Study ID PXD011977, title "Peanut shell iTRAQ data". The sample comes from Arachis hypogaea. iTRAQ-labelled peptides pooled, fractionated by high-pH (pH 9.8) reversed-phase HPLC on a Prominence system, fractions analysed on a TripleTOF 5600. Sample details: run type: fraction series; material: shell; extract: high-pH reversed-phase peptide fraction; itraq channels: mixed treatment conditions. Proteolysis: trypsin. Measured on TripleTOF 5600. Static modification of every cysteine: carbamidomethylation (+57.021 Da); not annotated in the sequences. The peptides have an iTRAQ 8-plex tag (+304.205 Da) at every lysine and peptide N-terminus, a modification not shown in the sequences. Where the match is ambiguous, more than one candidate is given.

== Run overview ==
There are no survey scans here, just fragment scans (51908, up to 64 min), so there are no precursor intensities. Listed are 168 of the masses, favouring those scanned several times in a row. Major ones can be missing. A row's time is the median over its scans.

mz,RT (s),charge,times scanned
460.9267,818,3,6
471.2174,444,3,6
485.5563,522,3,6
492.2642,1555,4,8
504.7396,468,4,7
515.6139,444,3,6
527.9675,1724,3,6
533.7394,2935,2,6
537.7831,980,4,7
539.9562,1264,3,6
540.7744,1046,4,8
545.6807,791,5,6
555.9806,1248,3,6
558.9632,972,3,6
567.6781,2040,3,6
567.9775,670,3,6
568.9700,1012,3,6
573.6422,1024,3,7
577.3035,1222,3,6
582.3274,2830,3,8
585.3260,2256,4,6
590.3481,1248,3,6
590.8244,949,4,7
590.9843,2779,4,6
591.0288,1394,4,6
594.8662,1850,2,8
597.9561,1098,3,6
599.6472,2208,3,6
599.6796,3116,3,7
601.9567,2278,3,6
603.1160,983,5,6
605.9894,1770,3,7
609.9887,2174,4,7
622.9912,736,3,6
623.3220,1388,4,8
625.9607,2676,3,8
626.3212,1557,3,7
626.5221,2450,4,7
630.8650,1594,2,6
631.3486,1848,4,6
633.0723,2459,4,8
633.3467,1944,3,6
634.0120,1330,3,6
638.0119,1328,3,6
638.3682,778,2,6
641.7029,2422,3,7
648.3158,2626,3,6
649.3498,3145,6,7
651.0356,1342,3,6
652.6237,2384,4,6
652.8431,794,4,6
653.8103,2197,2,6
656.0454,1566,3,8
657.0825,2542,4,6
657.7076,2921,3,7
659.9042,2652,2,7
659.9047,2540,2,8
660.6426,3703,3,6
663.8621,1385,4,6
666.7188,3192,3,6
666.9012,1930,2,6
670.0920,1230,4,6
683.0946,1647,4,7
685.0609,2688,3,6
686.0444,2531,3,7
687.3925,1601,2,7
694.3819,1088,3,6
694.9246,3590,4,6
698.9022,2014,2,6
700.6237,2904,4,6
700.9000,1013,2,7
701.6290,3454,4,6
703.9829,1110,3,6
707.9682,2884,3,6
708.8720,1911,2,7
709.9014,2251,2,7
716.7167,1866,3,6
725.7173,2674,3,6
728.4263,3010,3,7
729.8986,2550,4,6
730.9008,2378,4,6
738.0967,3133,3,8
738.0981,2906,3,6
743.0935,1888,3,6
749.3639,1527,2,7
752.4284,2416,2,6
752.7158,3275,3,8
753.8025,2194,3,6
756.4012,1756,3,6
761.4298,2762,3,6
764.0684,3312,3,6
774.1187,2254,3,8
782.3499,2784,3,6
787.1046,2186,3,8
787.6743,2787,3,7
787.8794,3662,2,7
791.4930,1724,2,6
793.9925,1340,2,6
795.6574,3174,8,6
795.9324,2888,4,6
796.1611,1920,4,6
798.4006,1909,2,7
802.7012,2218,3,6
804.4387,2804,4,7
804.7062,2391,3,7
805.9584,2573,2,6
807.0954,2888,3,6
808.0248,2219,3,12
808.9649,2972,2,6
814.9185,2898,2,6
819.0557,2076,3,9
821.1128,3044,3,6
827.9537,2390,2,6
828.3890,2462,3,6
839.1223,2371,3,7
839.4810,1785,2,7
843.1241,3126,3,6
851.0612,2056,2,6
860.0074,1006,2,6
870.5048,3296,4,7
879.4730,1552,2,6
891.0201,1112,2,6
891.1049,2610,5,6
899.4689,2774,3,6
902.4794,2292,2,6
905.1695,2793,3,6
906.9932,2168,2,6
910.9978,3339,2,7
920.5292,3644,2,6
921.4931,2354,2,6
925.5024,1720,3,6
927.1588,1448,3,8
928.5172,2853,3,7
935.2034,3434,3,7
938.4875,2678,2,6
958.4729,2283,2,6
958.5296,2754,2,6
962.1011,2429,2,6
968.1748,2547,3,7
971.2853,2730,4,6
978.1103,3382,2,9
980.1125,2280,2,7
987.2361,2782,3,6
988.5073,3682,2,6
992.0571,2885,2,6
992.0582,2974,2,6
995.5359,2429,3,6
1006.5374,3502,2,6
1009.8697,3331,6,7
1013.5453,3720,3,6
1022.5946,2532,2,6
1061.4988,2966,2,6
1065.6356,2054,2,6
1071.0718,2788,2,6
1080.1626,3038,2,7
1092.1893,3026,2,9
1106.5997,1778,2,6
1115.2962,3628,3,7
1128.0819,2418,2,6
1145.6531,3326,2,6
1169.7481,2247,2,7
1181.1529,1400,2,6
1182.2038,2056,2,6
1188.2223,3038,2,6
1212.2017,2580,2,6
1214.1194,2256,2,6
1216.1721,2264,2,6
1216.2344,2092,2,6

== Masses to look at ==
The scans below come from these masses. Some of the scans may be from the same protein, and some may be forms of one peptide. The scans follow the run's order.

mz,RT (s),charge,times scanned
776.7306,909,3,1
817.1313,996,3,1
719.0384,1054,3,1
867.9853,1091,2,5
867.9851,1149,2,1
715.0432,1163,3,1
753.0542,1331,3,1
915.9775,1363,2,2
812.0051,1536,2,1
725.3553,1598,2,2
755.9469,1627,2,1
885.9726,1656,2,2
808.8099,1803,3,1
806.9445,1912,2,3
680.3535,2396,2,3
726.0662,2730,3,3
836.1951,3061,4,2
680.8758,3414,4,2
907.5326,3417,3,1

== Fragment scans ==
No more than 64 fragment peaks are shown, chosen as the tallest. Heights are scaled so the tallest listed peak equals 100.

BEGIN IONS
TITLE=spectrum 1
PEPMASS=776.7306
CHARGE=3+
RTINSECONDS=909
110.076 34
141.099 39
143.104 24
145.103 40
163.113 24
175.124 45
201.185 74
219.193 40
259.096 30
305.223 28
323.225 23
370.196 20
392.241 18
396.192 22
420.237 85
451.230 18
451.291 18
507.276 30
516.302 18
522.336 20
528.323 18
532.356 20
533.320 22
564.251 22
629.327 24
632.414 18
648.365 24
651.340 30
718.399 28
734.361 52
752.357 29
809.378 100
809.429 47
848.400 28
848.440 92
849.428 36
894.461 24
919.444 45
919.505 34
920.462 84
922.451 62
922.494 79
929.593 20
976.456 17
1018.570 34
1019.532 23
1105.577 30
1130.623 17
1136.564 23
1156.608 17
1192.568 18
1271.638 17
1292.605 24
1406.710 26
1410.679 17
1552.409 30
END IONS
Interpreted peaks: y8 at 848.40; y9 +A at 919.44; y11 +SV at 1105.58; y12 +S at 1192.57; y14 +VD at 1406.71; b1 +D at 420.24; b2 +S at 507.28; b5 +SGT at 752.36; b6 +G at 809.38; b7 +L at 922.49; b9 +VD at 1136.56; y6-H2O at 629.33; y9-H2O^2 at 451.23; b5-H2O at 734.36; b11-H2O at 1292.61; a1 at 392.24
Putative IDs:
- DSSGTGLVDSSVANSNISSAR, probable, 90%

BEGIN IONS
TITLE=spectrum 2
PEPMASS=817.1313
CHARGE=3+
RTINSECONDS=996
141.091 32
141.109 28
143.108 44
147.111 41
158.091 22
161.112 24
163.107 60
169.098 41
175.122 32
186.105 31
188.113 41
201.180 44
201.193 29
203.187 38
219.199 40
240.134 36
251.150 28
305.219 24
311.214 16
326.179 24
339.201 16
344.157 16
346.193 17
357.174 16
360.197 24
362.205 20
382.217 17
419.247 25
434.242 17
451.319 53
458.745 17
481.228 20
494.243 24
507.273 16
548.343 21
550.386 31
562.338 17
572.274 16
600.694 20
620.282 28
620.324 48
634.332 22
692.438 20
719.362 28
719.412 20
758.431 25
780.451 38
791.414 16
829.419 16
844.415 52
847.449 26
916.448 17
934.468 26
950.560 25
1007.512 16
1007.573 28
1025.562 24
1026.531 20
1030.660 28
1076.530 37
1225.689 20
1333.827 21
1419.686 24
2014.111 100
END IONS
Interpreted peaks: y1 +K at 451.32; y2 +V at 550.39; y3^2 +A at 311.21; y8 at 1030.66; y15^2 at 758.43; b3 +DAE at 620.32; b6 +VAG at 847.45; b7 +S at 934.47; b14 at 1419.69
Putative IDs:
- DAEVAGSAAAGSGAPAAVAAVK, probable, 90%

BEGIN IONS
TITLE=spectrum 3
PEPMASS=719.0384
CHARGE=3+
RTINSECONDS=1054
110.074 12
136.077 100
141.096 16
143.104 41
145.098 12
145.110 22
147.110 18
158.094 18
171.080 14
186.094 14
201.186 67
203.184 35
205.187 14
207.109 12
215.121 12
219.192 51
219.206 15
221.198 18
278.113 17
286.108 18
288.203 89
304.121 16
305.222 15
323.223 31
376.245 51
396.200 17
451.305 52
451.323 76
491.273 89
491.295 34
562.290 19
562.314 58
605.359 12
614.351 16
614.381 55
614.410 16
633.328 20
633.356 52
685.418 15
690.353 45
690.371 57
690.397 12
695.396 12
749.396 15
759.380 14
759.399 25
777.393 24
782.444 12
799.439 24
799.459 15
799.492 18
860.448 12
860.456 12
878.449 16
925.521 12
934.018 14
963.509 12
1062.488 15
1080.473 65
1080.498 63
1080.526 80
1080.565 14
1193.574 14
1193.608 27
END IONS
Interpreted peaks: y1 +K at 451.32; y2 +Y at 614.38; y3 +A at 685.42; y4 +N at 799.46; b1 +A at 376.25; b2 +D at 491.27; b3 +A at 562.31; b4 +A at 633.36; b5 +G at 690.37; b6 +S at 777.39; b7 +T at 878.45; b9 +SD at 1080.50; b10 +L at 1193.61; y4-NH3 at 782.44; b6-H2O at 759.40; b7-H2O at 860.45; b9-H2O at 1062.49; a4 at 605.36; int YN at 278.11; immonium Y at 136.08
Putative IDs:
- ADAAGSTSDLYNAYK, secure, 99%

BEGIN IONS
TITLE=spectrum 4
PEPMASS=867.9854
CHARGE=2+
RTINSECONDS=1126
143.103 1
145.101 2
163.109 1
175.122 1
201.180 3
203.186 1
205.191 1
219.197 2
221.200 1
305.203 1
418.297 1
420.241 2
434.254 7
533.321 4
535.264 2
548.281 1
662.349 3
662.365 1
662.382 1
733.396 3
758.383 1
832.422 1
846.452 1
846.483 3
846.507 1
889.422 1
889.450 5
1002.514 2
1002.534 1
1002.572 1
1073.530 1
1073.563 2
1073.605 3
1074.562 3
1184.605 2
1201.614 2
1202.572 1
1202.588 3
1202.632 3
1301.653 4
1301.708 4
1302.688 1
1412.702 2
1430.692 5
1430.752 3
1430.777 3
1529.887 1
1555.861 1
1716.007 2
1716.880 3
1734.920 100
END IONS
Interpreted peaks: y1 +R at 175.12; y6 at 548.28; y9 +GNI at 832.42; y10 +G at 889.45; y11 +I at 1002.53; y12 +A at 1073.56; y13 +E at 1202.63; b1 +E at 434.25; b2 +V at 533.32; b3 +E at 662.37; b4 +A at 733.40; b5 +I at 846.48; b8 +GGN at 1074.56; y8-NH3 at 758.38; y13-H2O at 1184.61; precursor at 1734.92
Putative IDs:
- EVEAIGGNIGASASR, secure, 99%

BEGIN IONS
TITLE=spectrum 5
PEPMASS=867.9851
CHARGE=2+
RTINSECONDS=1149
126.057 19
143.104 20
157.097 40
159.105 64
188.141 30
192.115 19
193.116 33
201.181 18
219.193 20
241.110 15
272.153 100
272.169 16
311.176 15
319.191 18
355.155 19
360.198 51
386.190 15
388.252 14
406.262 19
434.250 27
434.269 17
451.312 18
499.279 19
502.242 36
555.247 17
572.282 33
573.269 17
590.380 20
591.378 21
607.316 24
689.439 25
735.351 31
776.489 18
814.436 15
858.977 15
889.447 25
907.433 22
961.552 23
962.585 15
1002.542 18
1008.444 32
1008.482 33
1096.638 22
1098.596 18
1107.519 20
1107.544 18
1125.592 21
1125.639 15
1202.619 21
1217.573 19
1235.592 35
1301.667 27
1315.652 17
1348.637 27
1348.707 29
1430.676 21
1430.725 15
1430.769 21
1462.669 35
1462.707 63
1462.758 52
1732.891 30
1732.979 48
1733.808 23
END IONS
Same precursor as scan 4 and at about the same time. Recurring here: scan 4's b1, y10, y11 and y13.
Interpreted peaks: y10 at 889.45; y11 +I at 1002.54; y13 +EA at 1202.62; y14 +V at 1301.67; b1 +E at 434.25; a1 at 406.26; precursor-H2O^2 at 858.98
Putative IDs:
- EVEAIGGNIGASASR, probable, 90%

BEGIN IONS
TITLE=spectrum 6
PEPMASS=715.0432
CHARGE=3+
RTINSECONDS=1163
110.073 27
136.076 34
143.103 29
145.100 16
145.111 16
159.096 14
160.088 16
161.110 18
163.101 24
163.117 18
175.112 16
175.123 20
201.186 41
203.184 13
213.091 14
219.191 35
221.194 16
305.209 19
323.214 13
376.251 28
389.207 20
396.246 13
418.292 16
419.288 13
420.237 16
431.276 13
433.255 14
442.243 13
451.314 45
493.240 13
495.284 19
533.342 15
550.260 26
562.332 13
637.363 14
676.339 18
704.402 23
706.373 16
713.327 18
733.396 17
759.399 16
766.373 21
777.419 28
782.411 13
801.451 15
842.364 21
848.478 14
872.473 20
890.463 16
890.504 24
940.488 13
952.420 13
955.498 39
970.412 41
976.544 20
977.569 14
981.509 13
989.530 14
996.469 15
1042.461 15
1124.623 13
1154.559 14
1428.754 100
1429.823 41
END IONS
Interpreted peaks: y1 +R at 175.12; y5 at 493.24; y6 +G at 550.26; y7 +Y at 713.33; y8 +E at 842.36; y10 +GA at 970.41; y12 +LA at 1154.56; b1 +A at 376.25; b5 at 777.42; b6 +I at 890.50; y10-H2O at 952.42; b5-H2O at 759.40; b6-H2O at 872.47; a3 at 533.34; immonium Y at 136.08
Putative IDs:
- AGQDTIVLAGAEYGSGSSR, secure, 99%

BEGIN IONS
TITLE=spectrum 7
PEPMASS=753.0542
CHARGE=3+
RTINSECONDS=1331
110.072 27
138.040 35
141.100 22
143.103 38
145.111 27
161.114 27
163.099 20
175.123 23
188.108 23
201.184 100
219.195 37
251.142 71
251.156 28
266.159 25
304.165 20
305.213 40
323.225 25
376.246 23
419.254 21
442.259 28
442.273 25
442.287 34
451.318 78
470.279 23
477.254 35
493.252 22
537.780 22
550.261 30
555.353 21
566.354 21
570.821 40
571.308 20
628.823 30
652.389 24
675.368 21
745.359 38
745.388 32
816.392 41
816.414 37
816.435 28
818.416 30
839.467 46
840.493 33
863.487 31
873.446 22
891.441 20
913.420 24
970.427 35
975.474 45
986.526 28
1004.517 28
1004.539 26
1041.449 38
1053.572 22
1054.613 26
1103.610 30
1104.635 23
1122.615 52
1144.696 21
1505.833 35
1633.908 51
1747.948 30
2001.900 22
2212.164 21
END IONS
Against scan 6, the neutral mass is about 114.03 Da heavier. Recurring here: scan 6's y6 and y10. Shifted by that mass: scan 6's b5 to 891.44 (b6 here), b6 to 1004.54 (b7 here).
Interpreted peaks: y6 at 550.26; y10 at 970.43; y11 +A at 1041.45; b1 +N at 419.25; b4 +AGQ at 675.37; b6 +DT at 891.44; b7 +I at 1004.54; b8 +V at 1103.61; b6-H2O at 873.45; b7-H2O at 986.53; cleaved tag at 305.21
Putative IDs:
- NAGQDTIVLAGAEYGSGSSR, probable, 90%

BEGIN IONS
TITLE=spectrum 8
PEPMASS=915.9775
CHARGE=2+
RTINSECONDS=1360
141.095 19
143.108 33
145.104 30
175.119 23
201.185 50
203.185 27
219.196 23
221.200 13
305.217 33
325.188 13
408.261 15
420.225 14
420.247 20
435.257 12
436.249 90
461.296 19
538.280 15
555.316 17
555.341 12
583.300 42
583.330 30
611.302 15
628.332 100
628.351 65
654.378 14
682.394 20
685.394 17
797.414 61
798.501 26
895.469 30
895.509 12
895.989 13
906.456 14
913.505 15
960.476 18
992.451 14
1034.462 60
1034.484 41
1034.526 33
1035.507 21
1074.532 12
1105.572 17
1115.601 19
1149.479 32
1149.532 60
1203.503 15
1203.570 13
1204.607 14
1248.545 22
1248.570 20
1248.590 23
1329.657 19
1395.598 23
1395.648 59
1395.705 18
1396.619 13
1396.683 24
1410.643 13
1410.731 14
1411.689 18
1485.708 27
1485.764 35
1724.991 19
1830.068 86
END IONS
Interpreted peaks: y1 +R at 175.12; y5 at 628.33; y8 +YNE at 1034.48; y9 +D at 1149.53; y10 +V at 1248.59; y11 +F at 1395.65; b1 +M at 436.25; b2 +F at 583.33; b3 +V at 682.39; b4 +D at 797.41; b5 +Y at 960.48; b6 +N at 1074.53; b7 +E at 1203.57; b9-H2O at 1410.64; a1 at 408.26; a2 at 555.32; int PQV at 325.19
Putative IDs:
- MFVDYNEPQVER, secure, 99%

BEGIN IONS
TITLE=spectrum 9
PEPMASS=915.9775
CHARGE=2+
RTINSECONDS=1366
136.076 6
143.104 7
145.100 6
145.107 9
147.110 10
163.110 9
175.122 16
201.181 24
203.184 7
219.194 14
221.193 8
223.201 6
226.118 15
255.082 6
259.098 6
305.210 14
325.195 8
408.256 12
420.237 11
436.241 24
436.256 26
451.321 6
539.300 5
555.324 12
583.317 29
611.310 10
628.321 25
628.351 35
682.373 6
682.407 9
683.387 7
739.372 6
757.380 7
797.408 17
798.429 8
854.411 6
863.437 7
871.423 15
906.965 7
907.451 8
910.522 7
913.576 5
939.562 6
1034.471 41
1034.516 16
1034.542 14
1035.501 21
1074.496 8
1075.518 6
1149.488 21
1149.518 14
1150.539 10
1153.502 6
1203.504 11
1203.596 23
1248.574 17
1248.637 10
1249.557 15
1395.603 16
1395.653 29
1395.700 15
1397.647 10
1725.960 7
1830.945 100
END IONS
Same precursor as scan 8 and at about the same time. Recurring here: scan 8's b1, b2, b4, y1, y8, y9, y10 and y11.
Interpreted peaks: y1 +R at 175.12; y5 at 628.35; y6 +E at 757.38; y7 +N at 871.42; y8 +Y at 1034.47; y9 +D at 1149.52; y10 +V at 1248.57; y11 +F at 1395.65; b1 +M at 436.26; b2 +F at 583.32; b4 +VD at 797.41; y5-NH3 at 611.31; y6-H2O at 739.37; y7-NH3 at 854.41; a1 at 408.26; a2 at 555.32; precursor-H2O^2 at 906.97; precursor-NH3^2 at 907.45; immonium Y at 136.08; cleaved tag at 305.21
Putative IDs:
- MFVDYNEPQVER, secure, 99%

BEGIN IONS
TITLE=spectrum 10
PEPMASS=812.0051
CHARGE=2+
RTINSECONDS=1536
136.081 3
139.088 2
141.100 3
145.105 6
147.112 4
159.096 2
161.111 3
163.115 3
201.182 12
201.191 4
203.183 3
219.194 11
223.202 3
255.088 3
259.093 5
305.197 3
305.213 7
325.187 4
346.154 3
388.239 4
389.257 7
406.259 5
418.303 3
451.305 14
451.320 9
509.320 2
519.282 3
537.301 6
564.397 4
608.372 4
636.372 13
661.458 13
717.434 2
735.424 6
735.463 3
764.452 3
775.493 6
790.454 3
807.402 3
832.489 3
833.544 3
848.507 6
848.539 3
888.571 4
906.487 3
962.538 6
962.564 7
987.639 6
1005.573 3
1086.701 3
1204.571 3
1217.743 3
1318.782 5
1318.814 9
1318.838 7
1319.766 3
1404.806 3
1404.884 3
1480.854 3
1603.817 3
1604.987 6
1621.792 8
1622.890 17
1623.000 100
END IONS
Interpreted peaks: y1 +K at 451.32; y2 +L at 564.40; y3 +P at 661.46; y4 +N at 775.49; y5 +L at 888.57; y6 +V at 987.64; y7 +V at 1086.70; y8 +M at 1217.74; b1 +T at 406.26; b2 +M at 537.30; b3 +V at 636.37; b4 +V at 735.42; b5 +L at 848.51; b6 +N at 962.56; b2-H2O at 519.28; b4-H2O at 717.43; a3 at 608.37; precursor at 1623.00; int LNP at 325.19
Putative IDs:
- TMVVLNPLK, secure, 99%

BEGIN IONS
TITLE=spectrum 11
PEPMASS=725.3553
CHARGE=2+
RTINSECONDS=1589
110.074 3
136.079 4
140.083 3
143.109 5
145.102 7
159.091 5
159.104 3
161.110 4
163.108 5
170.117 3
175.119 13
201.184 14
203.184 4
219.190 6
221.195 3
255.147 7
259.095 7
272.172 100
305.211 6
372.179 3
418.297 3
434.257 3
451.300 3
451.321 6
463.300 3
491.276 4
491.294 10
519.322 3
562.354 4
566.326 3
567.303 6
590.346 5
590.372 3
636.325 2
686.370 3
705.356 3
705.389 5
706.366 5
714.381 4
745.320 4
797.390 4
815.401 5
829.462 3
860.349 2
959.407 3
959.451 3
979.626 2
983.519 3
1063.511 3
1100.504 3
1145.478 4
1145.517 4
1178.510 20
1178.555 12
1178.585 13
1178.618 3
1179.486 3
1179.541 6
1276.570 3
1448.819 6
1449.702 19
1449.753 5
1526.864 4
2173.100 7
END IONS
Interpreted peaks: y1 +R at 175.12; y2 +P at 272.17; y6 at 745.32; y7 +D at 860.35; y8 +V at 959.41; b1 +W at 491.29; b3 +VD at 705.39; b6 +GWD at 1063.51; b7 +D at 1178.56; y2-NH3 at 255.15; a1 at 463.30; precursor at 1449.70; immonium W at 159.09; cleaved tag at 305.21
Putative IDs:
- WVDGWDDPR, secure, 99%

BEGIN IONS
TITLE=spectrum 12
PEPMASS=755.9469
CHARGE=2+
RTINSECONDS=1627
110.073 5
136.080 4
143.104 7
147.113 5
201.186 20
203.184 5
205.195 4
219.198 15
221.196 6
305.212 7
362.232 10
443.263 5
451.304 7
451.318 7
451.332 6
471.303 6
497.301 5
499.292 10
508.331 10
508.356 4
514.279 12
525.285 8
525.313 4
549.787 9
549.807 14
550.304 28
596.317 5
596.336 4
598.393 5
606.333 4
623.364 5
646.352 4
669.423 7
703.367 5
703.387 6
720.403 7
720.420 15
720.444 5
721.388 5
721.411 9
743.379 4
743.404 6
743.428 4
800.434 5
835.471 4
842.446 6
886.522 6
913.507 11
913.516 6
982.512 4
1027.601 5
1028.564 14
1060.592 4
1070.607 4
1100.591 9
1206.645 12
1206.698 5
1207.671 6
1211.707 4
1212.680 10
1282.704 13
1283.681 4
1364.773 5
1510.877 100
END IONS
Interpreted peaks: y1 +K at 451.32; y2 +F at 598.39; y3 +A at 669.42; b1 +G at 362.23; b3 +YA at 596.34; b4 +F at 743.40; b6 +VA at 913.51; b7 +F at 1060.59; a2 at 497.30; cleaved tag at 305.21
Putative IDs:
- GYAFVAFK, probable, 90%
Probable co-eluting peptide: GHFGPINALAFNPDGK (3+), giving b2 at 499.29; y3 at 623.36; b4 at 703.39; y4 at 720.42; b5 at 800.43; b6 at 913.52

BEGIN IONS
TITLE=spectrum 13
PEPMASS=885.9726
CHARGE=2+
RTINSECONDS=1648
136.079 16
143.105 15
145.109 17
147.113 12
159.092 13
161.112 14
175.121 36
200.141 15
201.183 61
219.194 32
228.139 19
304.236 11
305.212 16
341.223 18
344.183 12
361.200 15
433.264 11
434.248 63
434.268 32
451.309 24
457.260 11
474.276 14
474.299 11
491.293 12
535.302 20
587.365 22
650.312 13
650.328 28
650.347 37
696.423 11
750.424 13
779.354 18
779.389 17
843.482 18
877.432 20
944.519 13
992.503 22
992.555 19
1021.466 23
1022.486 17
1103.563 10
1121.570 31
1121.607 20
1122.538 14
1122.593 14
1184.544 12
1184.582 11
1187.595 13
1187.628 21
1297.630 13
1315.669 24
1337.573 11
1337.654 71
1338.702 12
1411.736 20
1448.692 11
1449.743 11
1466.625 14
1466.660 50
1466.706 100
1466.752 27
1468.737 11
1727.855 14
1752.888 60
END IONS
Interpreted peaks: y1 +R at 175.12; y2 +W at 361.20; y3 +L at 474.28; y4 +L at 587.37; y5 +Y at 750.42; y8 +EQN at 1121.57; y10 +TD at 1337.65; b1 +E at 434.25; b2 +T at 535.30; b3 +D at 650.33; b6 +EQN at 1021.47; b7 +Y at 1184.54; b8 +L at 1297.63; y3-NH3 at 457.26; y8-H2O at 1103.56; precursor-NH3^2 at 877.43; immonium Y at 136.08; immonium W at 159.09; cleaved tag at 305.21
Putative IDs:
- ETDEQNYLLWR, secure, 99%

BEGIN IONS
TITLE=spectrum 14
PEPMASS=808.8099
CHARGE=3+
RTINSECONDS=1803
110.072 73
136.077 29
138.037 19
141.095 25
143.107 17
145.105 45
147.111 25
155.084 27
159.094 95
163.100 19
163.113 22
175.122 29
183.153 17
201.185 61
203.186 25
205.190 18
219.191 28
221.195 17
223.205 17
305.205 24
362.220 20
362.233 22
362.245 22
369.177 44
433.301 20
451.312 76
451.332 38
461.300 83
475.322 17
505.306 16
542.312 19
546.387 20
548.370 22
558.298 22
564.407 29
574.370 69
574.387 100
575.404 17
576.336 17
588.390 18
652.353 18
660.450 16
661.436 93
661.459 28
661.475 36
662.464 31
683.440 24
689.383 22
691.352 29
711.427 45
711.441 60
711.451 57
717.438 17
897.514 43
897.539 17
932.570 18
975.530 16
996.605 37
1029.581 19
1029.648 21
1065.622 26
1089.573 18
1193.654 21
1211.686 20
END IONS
Interpreted peaks: y1 +K at 451.31; y2 +L at 564.41; y3 +P at 661.46; y6 +GVD at 932.57; b1 +G at 362.23; b2 +V at 461.30; b3 +L at 574.39; b4 +H at 711.44; b5 +W at 897.51; b6 +V at 996.61; b7^2 +S at 542.31; b8 +Q at 1211.69; b7-H2O at 1065.62; b8-H2O at 1193.65; b10-H2O^2 at 689.38; a2 at 433.30; a3 at 546.39; int PGVD at 369.18; immonium H at 110.07; immonium W at 159.09
Putative IDs:
- GVLHWVSQPSPGVDPLK, secure, 99%

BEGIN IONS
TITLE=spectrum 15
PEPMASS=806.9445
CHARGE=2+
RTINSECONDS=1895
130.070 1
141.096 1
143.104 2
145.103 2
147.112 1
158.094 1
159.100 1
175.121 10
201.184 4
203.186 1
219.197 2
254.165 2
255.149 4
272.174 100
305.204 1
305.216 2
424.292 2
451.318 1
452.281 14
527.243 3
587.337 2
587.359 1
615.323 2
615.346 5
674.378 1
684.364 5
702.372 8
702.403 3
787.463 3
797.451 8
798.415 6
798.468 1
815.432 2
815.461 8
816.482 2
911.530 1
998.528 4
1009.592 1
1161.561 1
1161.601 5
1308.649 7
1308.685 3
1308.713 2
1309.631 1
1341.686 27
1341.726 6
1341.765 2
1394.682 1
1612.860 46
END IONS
Interpreted peaks: y1 +R at 175.12; y2 +P at 272.17; y7 at 798.42; y9 +SL at 998.53; y10 +Y at 1161.60; b1 +F at 452.28; b2 +Y at 615.35; b3 +S at 702.37; b4 +L at 815.46; b9 at 1341.69; y1-NH3 at 158.09; y2-NH3 at 255.15; b3-H2O at 684.36; b4-H2O at 797.45; a1 at 424.29; a2 at 587.36; a3 at 674.38; a4 at 787.46; precursor at 1612.86; int PSLND at 527.24; cleaved tag at 305.22
Putative IDs:
- FYSLPSLNDPR, secure, 99%

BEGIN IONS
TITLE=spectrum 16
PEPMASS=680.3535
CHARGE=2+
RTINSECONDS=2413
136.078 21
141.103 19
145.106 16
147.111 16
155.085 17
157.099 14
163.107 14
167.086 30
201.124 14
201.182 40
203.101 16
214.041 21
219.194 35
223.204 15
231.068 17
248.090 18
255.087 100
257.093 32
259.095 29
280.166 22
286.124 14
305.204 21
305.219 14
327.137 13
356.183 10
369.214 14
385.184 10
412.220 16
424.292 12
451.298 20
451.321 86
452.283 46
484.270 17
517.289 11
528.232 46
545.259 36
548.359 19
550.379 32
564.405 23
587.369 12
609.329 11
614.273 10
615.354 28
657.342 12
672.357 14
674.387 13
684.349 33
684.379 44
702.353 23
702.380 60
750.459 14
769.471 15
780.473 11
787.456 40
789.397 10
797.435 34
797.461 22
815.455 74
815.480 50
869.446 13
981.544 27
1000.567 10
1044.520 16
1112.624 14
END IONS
Against scan 15, the neutral mass is about 253.18 Da lighter. Recurring here: that scan's b1, b2, b3 and b4.
Interpreted peaks: y2 +ND at 248.09; y5 +PSL at 545.26; b1 +F at 452.28; b2 +Y at 615.35; b3 +S at 702.38; b4 +L at 815.46; b7 +PSL at 1112.62; y5-NH3 at 528.23; b3-H2O at 684.38; b4-H2O at 797.46; b6-H2O at 981.54; a1 at 424.29; a3 at 674.39; int PSLN at 412.22; immonium Y at 136.08
Putative IDs:
- FYSLPSLND, probable, 95%

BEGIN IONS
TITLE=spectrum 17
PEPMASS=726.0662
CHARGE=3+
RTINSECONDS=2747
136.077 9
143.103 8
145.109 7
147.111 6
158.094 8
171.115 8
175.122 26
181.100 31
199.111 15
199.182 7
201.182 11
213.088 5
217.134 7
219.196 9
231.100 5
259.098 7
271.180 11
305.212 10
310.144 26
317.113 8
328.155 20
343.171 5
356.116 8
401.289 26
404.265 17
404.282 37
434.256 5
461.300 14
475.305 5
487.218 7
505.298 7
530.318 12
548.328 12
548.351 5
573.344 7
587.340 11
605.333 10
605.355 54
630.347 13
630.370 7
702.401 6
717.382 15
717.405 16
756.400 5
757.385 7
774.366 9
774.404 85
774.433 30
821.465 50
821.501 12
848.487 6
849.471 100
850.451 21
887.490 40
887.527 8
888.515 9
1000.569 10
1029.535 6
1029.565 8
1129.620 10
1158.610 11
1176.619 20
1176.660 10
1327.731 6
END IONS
Interpreted peaks: y1 +R at 175.12; y3 +LL at 401.29; y5 +GD at 573.34; y6 +G at 630.35; y7 +S at 717.38; y8 +G at 774.40; y9 +L at 887.49; y10 +I at 1000.57; y11 +E at 1129.62; y13 +PT at 1327.73; b1 +V at 404.28; b2 +G at 461.30; b3 +S at 548.33; b4 +G at 605.36; b5 +P at 702.40; b6 +F at 849.47; b9 +PTE at 1176.62; y1-NH3 at 158.09; y2-NH3 at 271.18; y8-H2O at 756.40; y8-NH3 at 757.39; b3-H2O at 530.32; b4-H2O at 587.34; b8-H2O at 1029.57; b9-H2O at 1158.61; cleaved tag at 305.21
Putative IDs:
- VGSGPFPTEILGSGGDLLR, favoured, 75%

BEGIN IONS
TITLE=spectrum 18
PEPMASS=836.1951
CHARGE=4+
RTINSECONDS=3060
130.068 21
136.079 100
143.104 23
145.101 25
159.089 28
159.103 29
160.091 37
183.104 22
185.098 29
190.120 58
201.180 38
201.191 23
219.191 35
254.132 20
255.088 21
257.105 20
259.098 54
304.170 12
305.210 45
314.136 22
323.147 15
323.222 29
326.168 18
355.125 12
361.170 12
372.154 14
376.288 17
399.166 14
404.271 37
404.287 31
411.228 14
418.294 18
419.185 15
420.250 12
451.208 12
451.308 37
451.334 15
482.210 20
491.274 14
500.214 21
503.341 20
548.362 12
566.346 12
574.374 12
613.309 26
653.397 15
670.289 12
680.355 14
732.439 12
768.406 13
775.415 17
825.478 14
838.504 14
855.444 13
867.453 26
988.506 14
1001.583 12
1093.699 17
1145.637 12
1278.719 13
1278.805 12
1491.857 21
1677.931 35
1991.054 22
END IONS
Interpreted peaks: b1 +V at 404.27; b2 +V at 503.34; b3 +A at 574.37; b5 +SK at 1093.70; b7^2 +PD at 653.40; b8 +W at 1491.86; b9 +W at 1677.93; b12 +PSE at 1991.05; a1 at 376.29; immonium W at 159.09; cleaved tag at 305.21
Putative IDs:
- VVASKPDWWPSEWLQDQQQTAYA, probable, 90%

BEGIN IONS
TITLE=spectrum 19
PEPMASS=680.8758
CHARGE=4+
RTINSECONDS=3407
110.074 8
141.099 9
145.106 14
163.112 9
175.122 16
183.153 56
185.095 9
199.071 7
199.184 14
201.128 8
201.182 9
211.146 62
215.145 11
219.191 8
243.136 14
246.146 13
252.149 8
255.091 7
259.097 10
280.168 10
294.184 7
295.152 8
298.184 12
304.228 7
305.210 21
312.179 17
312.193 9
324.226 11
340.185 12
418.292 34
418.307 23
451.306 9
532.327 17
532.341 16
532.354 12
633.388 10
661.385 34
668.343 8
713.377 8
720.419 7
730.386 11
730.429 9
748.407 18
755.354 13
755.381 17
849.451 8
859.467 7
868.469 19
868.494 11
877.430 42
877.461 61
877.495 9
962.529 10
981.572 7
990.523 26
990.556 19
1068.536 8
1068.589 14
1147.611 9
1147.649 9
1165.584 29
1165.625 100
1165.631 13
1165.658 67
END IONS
Interpreted peaks: y1 +R at 175.12; y2 +H at 312.18; y5 +NLE at 668.34; y6 +S at 755.38; y7 +L at 868.47; y9 +SI at 1068.59; y10 +P at 1165.63; y19^3 at 730.39; b1 +L at 418.29; b2 +N at 532.34; b3 +E at 661.39; b4 +S at 748.41; b5 +E at 877.46; b6 +I at 990.56; y2-NH3 at 295.15; y10-H2O at 1147.61; a3 at 633.39; a4 at 720.42; int PLI at 324.23; int IEP at 340.19; immonium H at 110.07
Putative IDs:
- LNESEIIEPLIPSILSNLEHR, secure, 99%

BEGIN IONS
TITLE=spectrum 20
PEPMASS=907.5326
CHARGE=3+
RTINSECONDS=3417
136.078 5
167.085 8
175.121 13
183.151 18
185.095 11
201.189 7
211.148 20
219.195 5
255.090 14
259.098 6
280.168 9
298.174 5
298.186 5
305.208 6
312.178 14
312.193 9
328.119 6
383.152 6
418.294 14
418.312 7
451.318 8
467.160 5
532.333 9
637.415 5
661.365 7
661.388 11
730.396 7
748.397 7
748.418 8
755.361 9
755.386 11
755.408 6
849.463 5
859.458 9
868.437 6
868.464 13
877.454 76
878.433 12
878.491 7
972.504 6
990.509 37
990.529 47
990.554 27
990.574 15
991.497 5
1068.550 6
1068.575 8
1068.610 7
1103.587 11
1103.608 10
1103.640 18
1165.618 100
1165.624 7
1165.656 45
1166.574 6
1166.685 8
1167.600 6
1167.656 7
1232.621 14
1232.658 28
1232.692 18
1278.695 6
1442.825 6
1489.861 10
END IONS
Same neutral mass as scan 19, in a different charge state and at about the same time. Recurring here: scan 19's b4, b5, y1, y2, y6, y7, y9 and y10.
Interpreted peaks: y1 +R at 175.12; y2 +H at 312.18; y6 at 755.39; y7 +L at 868.46; y9 +SI at 1068.58; y10 +P at 1165.62; y11 +I at 1278.70; b1 +L at 418.29; b2 +N at 532.33; b3 +E at 661.39; b4 +S at 748.42; b5 +E at 877.45; b6 +I at 990.53; b7 +I at 1103.64; b8 +E at 1232.66; b10 +PL at 1442.83; b4-H2O at 730.40; b5-H2O at 859.46; a5 at 849.46; int IPS-H2O at 280.17; int IPS at 298.17
Putative IDs:
- LNESEIIEPLIPSILSNLEHR, secure, 99%

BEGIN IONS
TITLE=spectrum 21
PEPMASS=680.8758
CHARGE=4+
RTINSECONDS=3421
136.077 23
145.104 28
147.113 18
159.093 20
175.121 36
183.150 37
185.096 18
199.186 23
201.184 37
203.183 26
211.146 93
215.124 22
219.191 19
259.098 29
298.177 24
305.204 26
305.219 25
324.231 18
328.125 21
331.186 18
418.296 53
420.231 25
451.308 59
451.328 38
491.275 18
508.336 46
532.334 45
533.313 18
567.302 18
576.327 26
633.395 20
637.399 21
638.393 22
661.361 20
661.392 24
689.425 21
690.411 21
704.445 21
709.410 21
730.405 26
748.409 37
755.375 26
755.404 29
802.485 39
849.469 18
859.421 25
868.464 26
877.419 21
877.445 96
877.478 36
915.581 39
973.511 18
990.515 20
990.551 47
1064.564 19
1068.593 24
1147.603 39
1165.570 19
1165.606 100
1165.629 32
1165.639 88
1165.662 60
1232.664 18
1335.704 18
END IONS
Same precursor as scan 19 and at about the same time. The peaks in common include that scan's b4, b5, b6, y1, y6, y7, y9 and y10.
Interpreted peaks: y1 +R at 175.12; y6 at 755.38; y7 +L at 868.46; y8^2 +I at 491.28; y9 +S at 1068.59; y10 +P at 1165.63; y19^3 at 730.41; b1 +L at 418.30; b2 +N at 532.33; b3 +E at 661.39; b4 +S at 748.41; b5 +E at 877.45; b6 +I at 990.55; b8 +IE at 1232.66; y10-H2O at 1147.60; b6-NH3 at 973.51; a3 at 633.40; int IPS at 298.18
Putative IDs:
- LNESEIIEPLIPSILSNLEHR, secure, 99%

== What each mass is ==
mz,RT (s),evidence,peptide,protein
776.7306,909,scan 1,DSSGTGLVDSSVANSNISSAR,a variant or close relative of Eukaryotic translation initiation factor 4G (A0A444YTF1)
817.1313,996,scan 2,DAEVAGSAAAGSGAPAAVAAVK,UspA domain-containing protein (A0A444Y4T5)
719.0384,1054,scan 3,ADAAGSTSDLYNAYK,Eukaryotic translation initiation factor 4G (A0A444YTF1)
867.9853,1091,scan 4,EVEAIGGNIGASASR,Complex III subunit II (A0A444XCR7)
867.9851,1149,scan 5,EVEAIGGNIGASASR,Complex III subunit II (A0A444XCR7)
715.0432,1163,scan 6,AGQDTIVLAGAEYGSGSSR,Aconitate hydratase (A0A445E1C3)
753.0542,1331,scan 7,NAGQDTIVLAGAEYGSGSSR,Aconitate hydratase (A0A445E1C3)
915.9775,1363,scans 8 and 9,MFVDYNEPQVER,a variant or close relative of Aconitate hydratase (A0A445E1C3)
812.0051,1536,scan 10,TMVVLNPLK,glutamine--tRNA ligase (A0A444XUY1)
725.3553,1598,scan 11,WVDGWDDPR,glutamine--tRNA ligase (A0A444XUY1)
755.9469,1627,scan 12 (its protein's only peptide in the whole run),GYAFVAFK,RRM domain-containing protein (A0A445EHN5) (rests on one peptide)
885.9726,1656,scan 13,ETDEQNYLLWR,CAF17 C-terminal domain-containing protein (A0A444Z8X5)
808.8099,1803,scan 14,GVLHWVSQPSPGVDPLK,glutamine--tRNA ligase (A0A444XUY1)
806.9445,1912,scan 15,FYSLPSLNDPR,Aconitate hydratase (A0A445E1C3)
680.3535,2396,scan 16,FYSLPSLND,Aconitate hydratase (A0A445E1C3)
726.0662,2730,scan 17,VGSGPFPTEILGSGGDLLR (uncertain),-
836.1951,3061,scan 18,VVASKPDWWPSEWLQDQQQTAYA,CAF17 C-terminal domain-containing protein (A0A444Z8X5)
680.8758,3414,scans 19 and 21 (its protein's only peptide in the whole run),LNESEIIEPLIPSILSNLEHR,Coatomer subunit beta (A0A444XBN7) (rests on one peptide)
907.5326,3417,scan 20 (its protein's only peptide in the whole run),LNESEIIEPLIPSILSNLEHR,Coatomer subunit beta (A0A444XBN7) (rests on one peptide)

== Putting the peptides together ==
- Scans 1 and 3: 2 peptides of Eukaryotic translation initiation factor 4G (Ahy_B06g085069, A0A444YTF1) or of its close relatives.
- Scans 6, 7, 8, 9, 15 and 16: 5 peptides of Aconitate hydratase (Ahy_A03g015651, A0A445E1C3) or of its close relatives.
- Scans 10, 11 and 14: 3 peptides of glutamine--tRNA ligase (Ahy_B09g099860, A0A444XUY1). These scans cover residues 519-527, 581-589 and 691-707 of its 794 residues.
- Scans 13 and 18: 2 peptides of CAF17 C-terminal domain-containing protein (Ahy_B05g079077, A0A444Z8X5). These scans cover residues 251-261 and 386-408 of its 408 residues.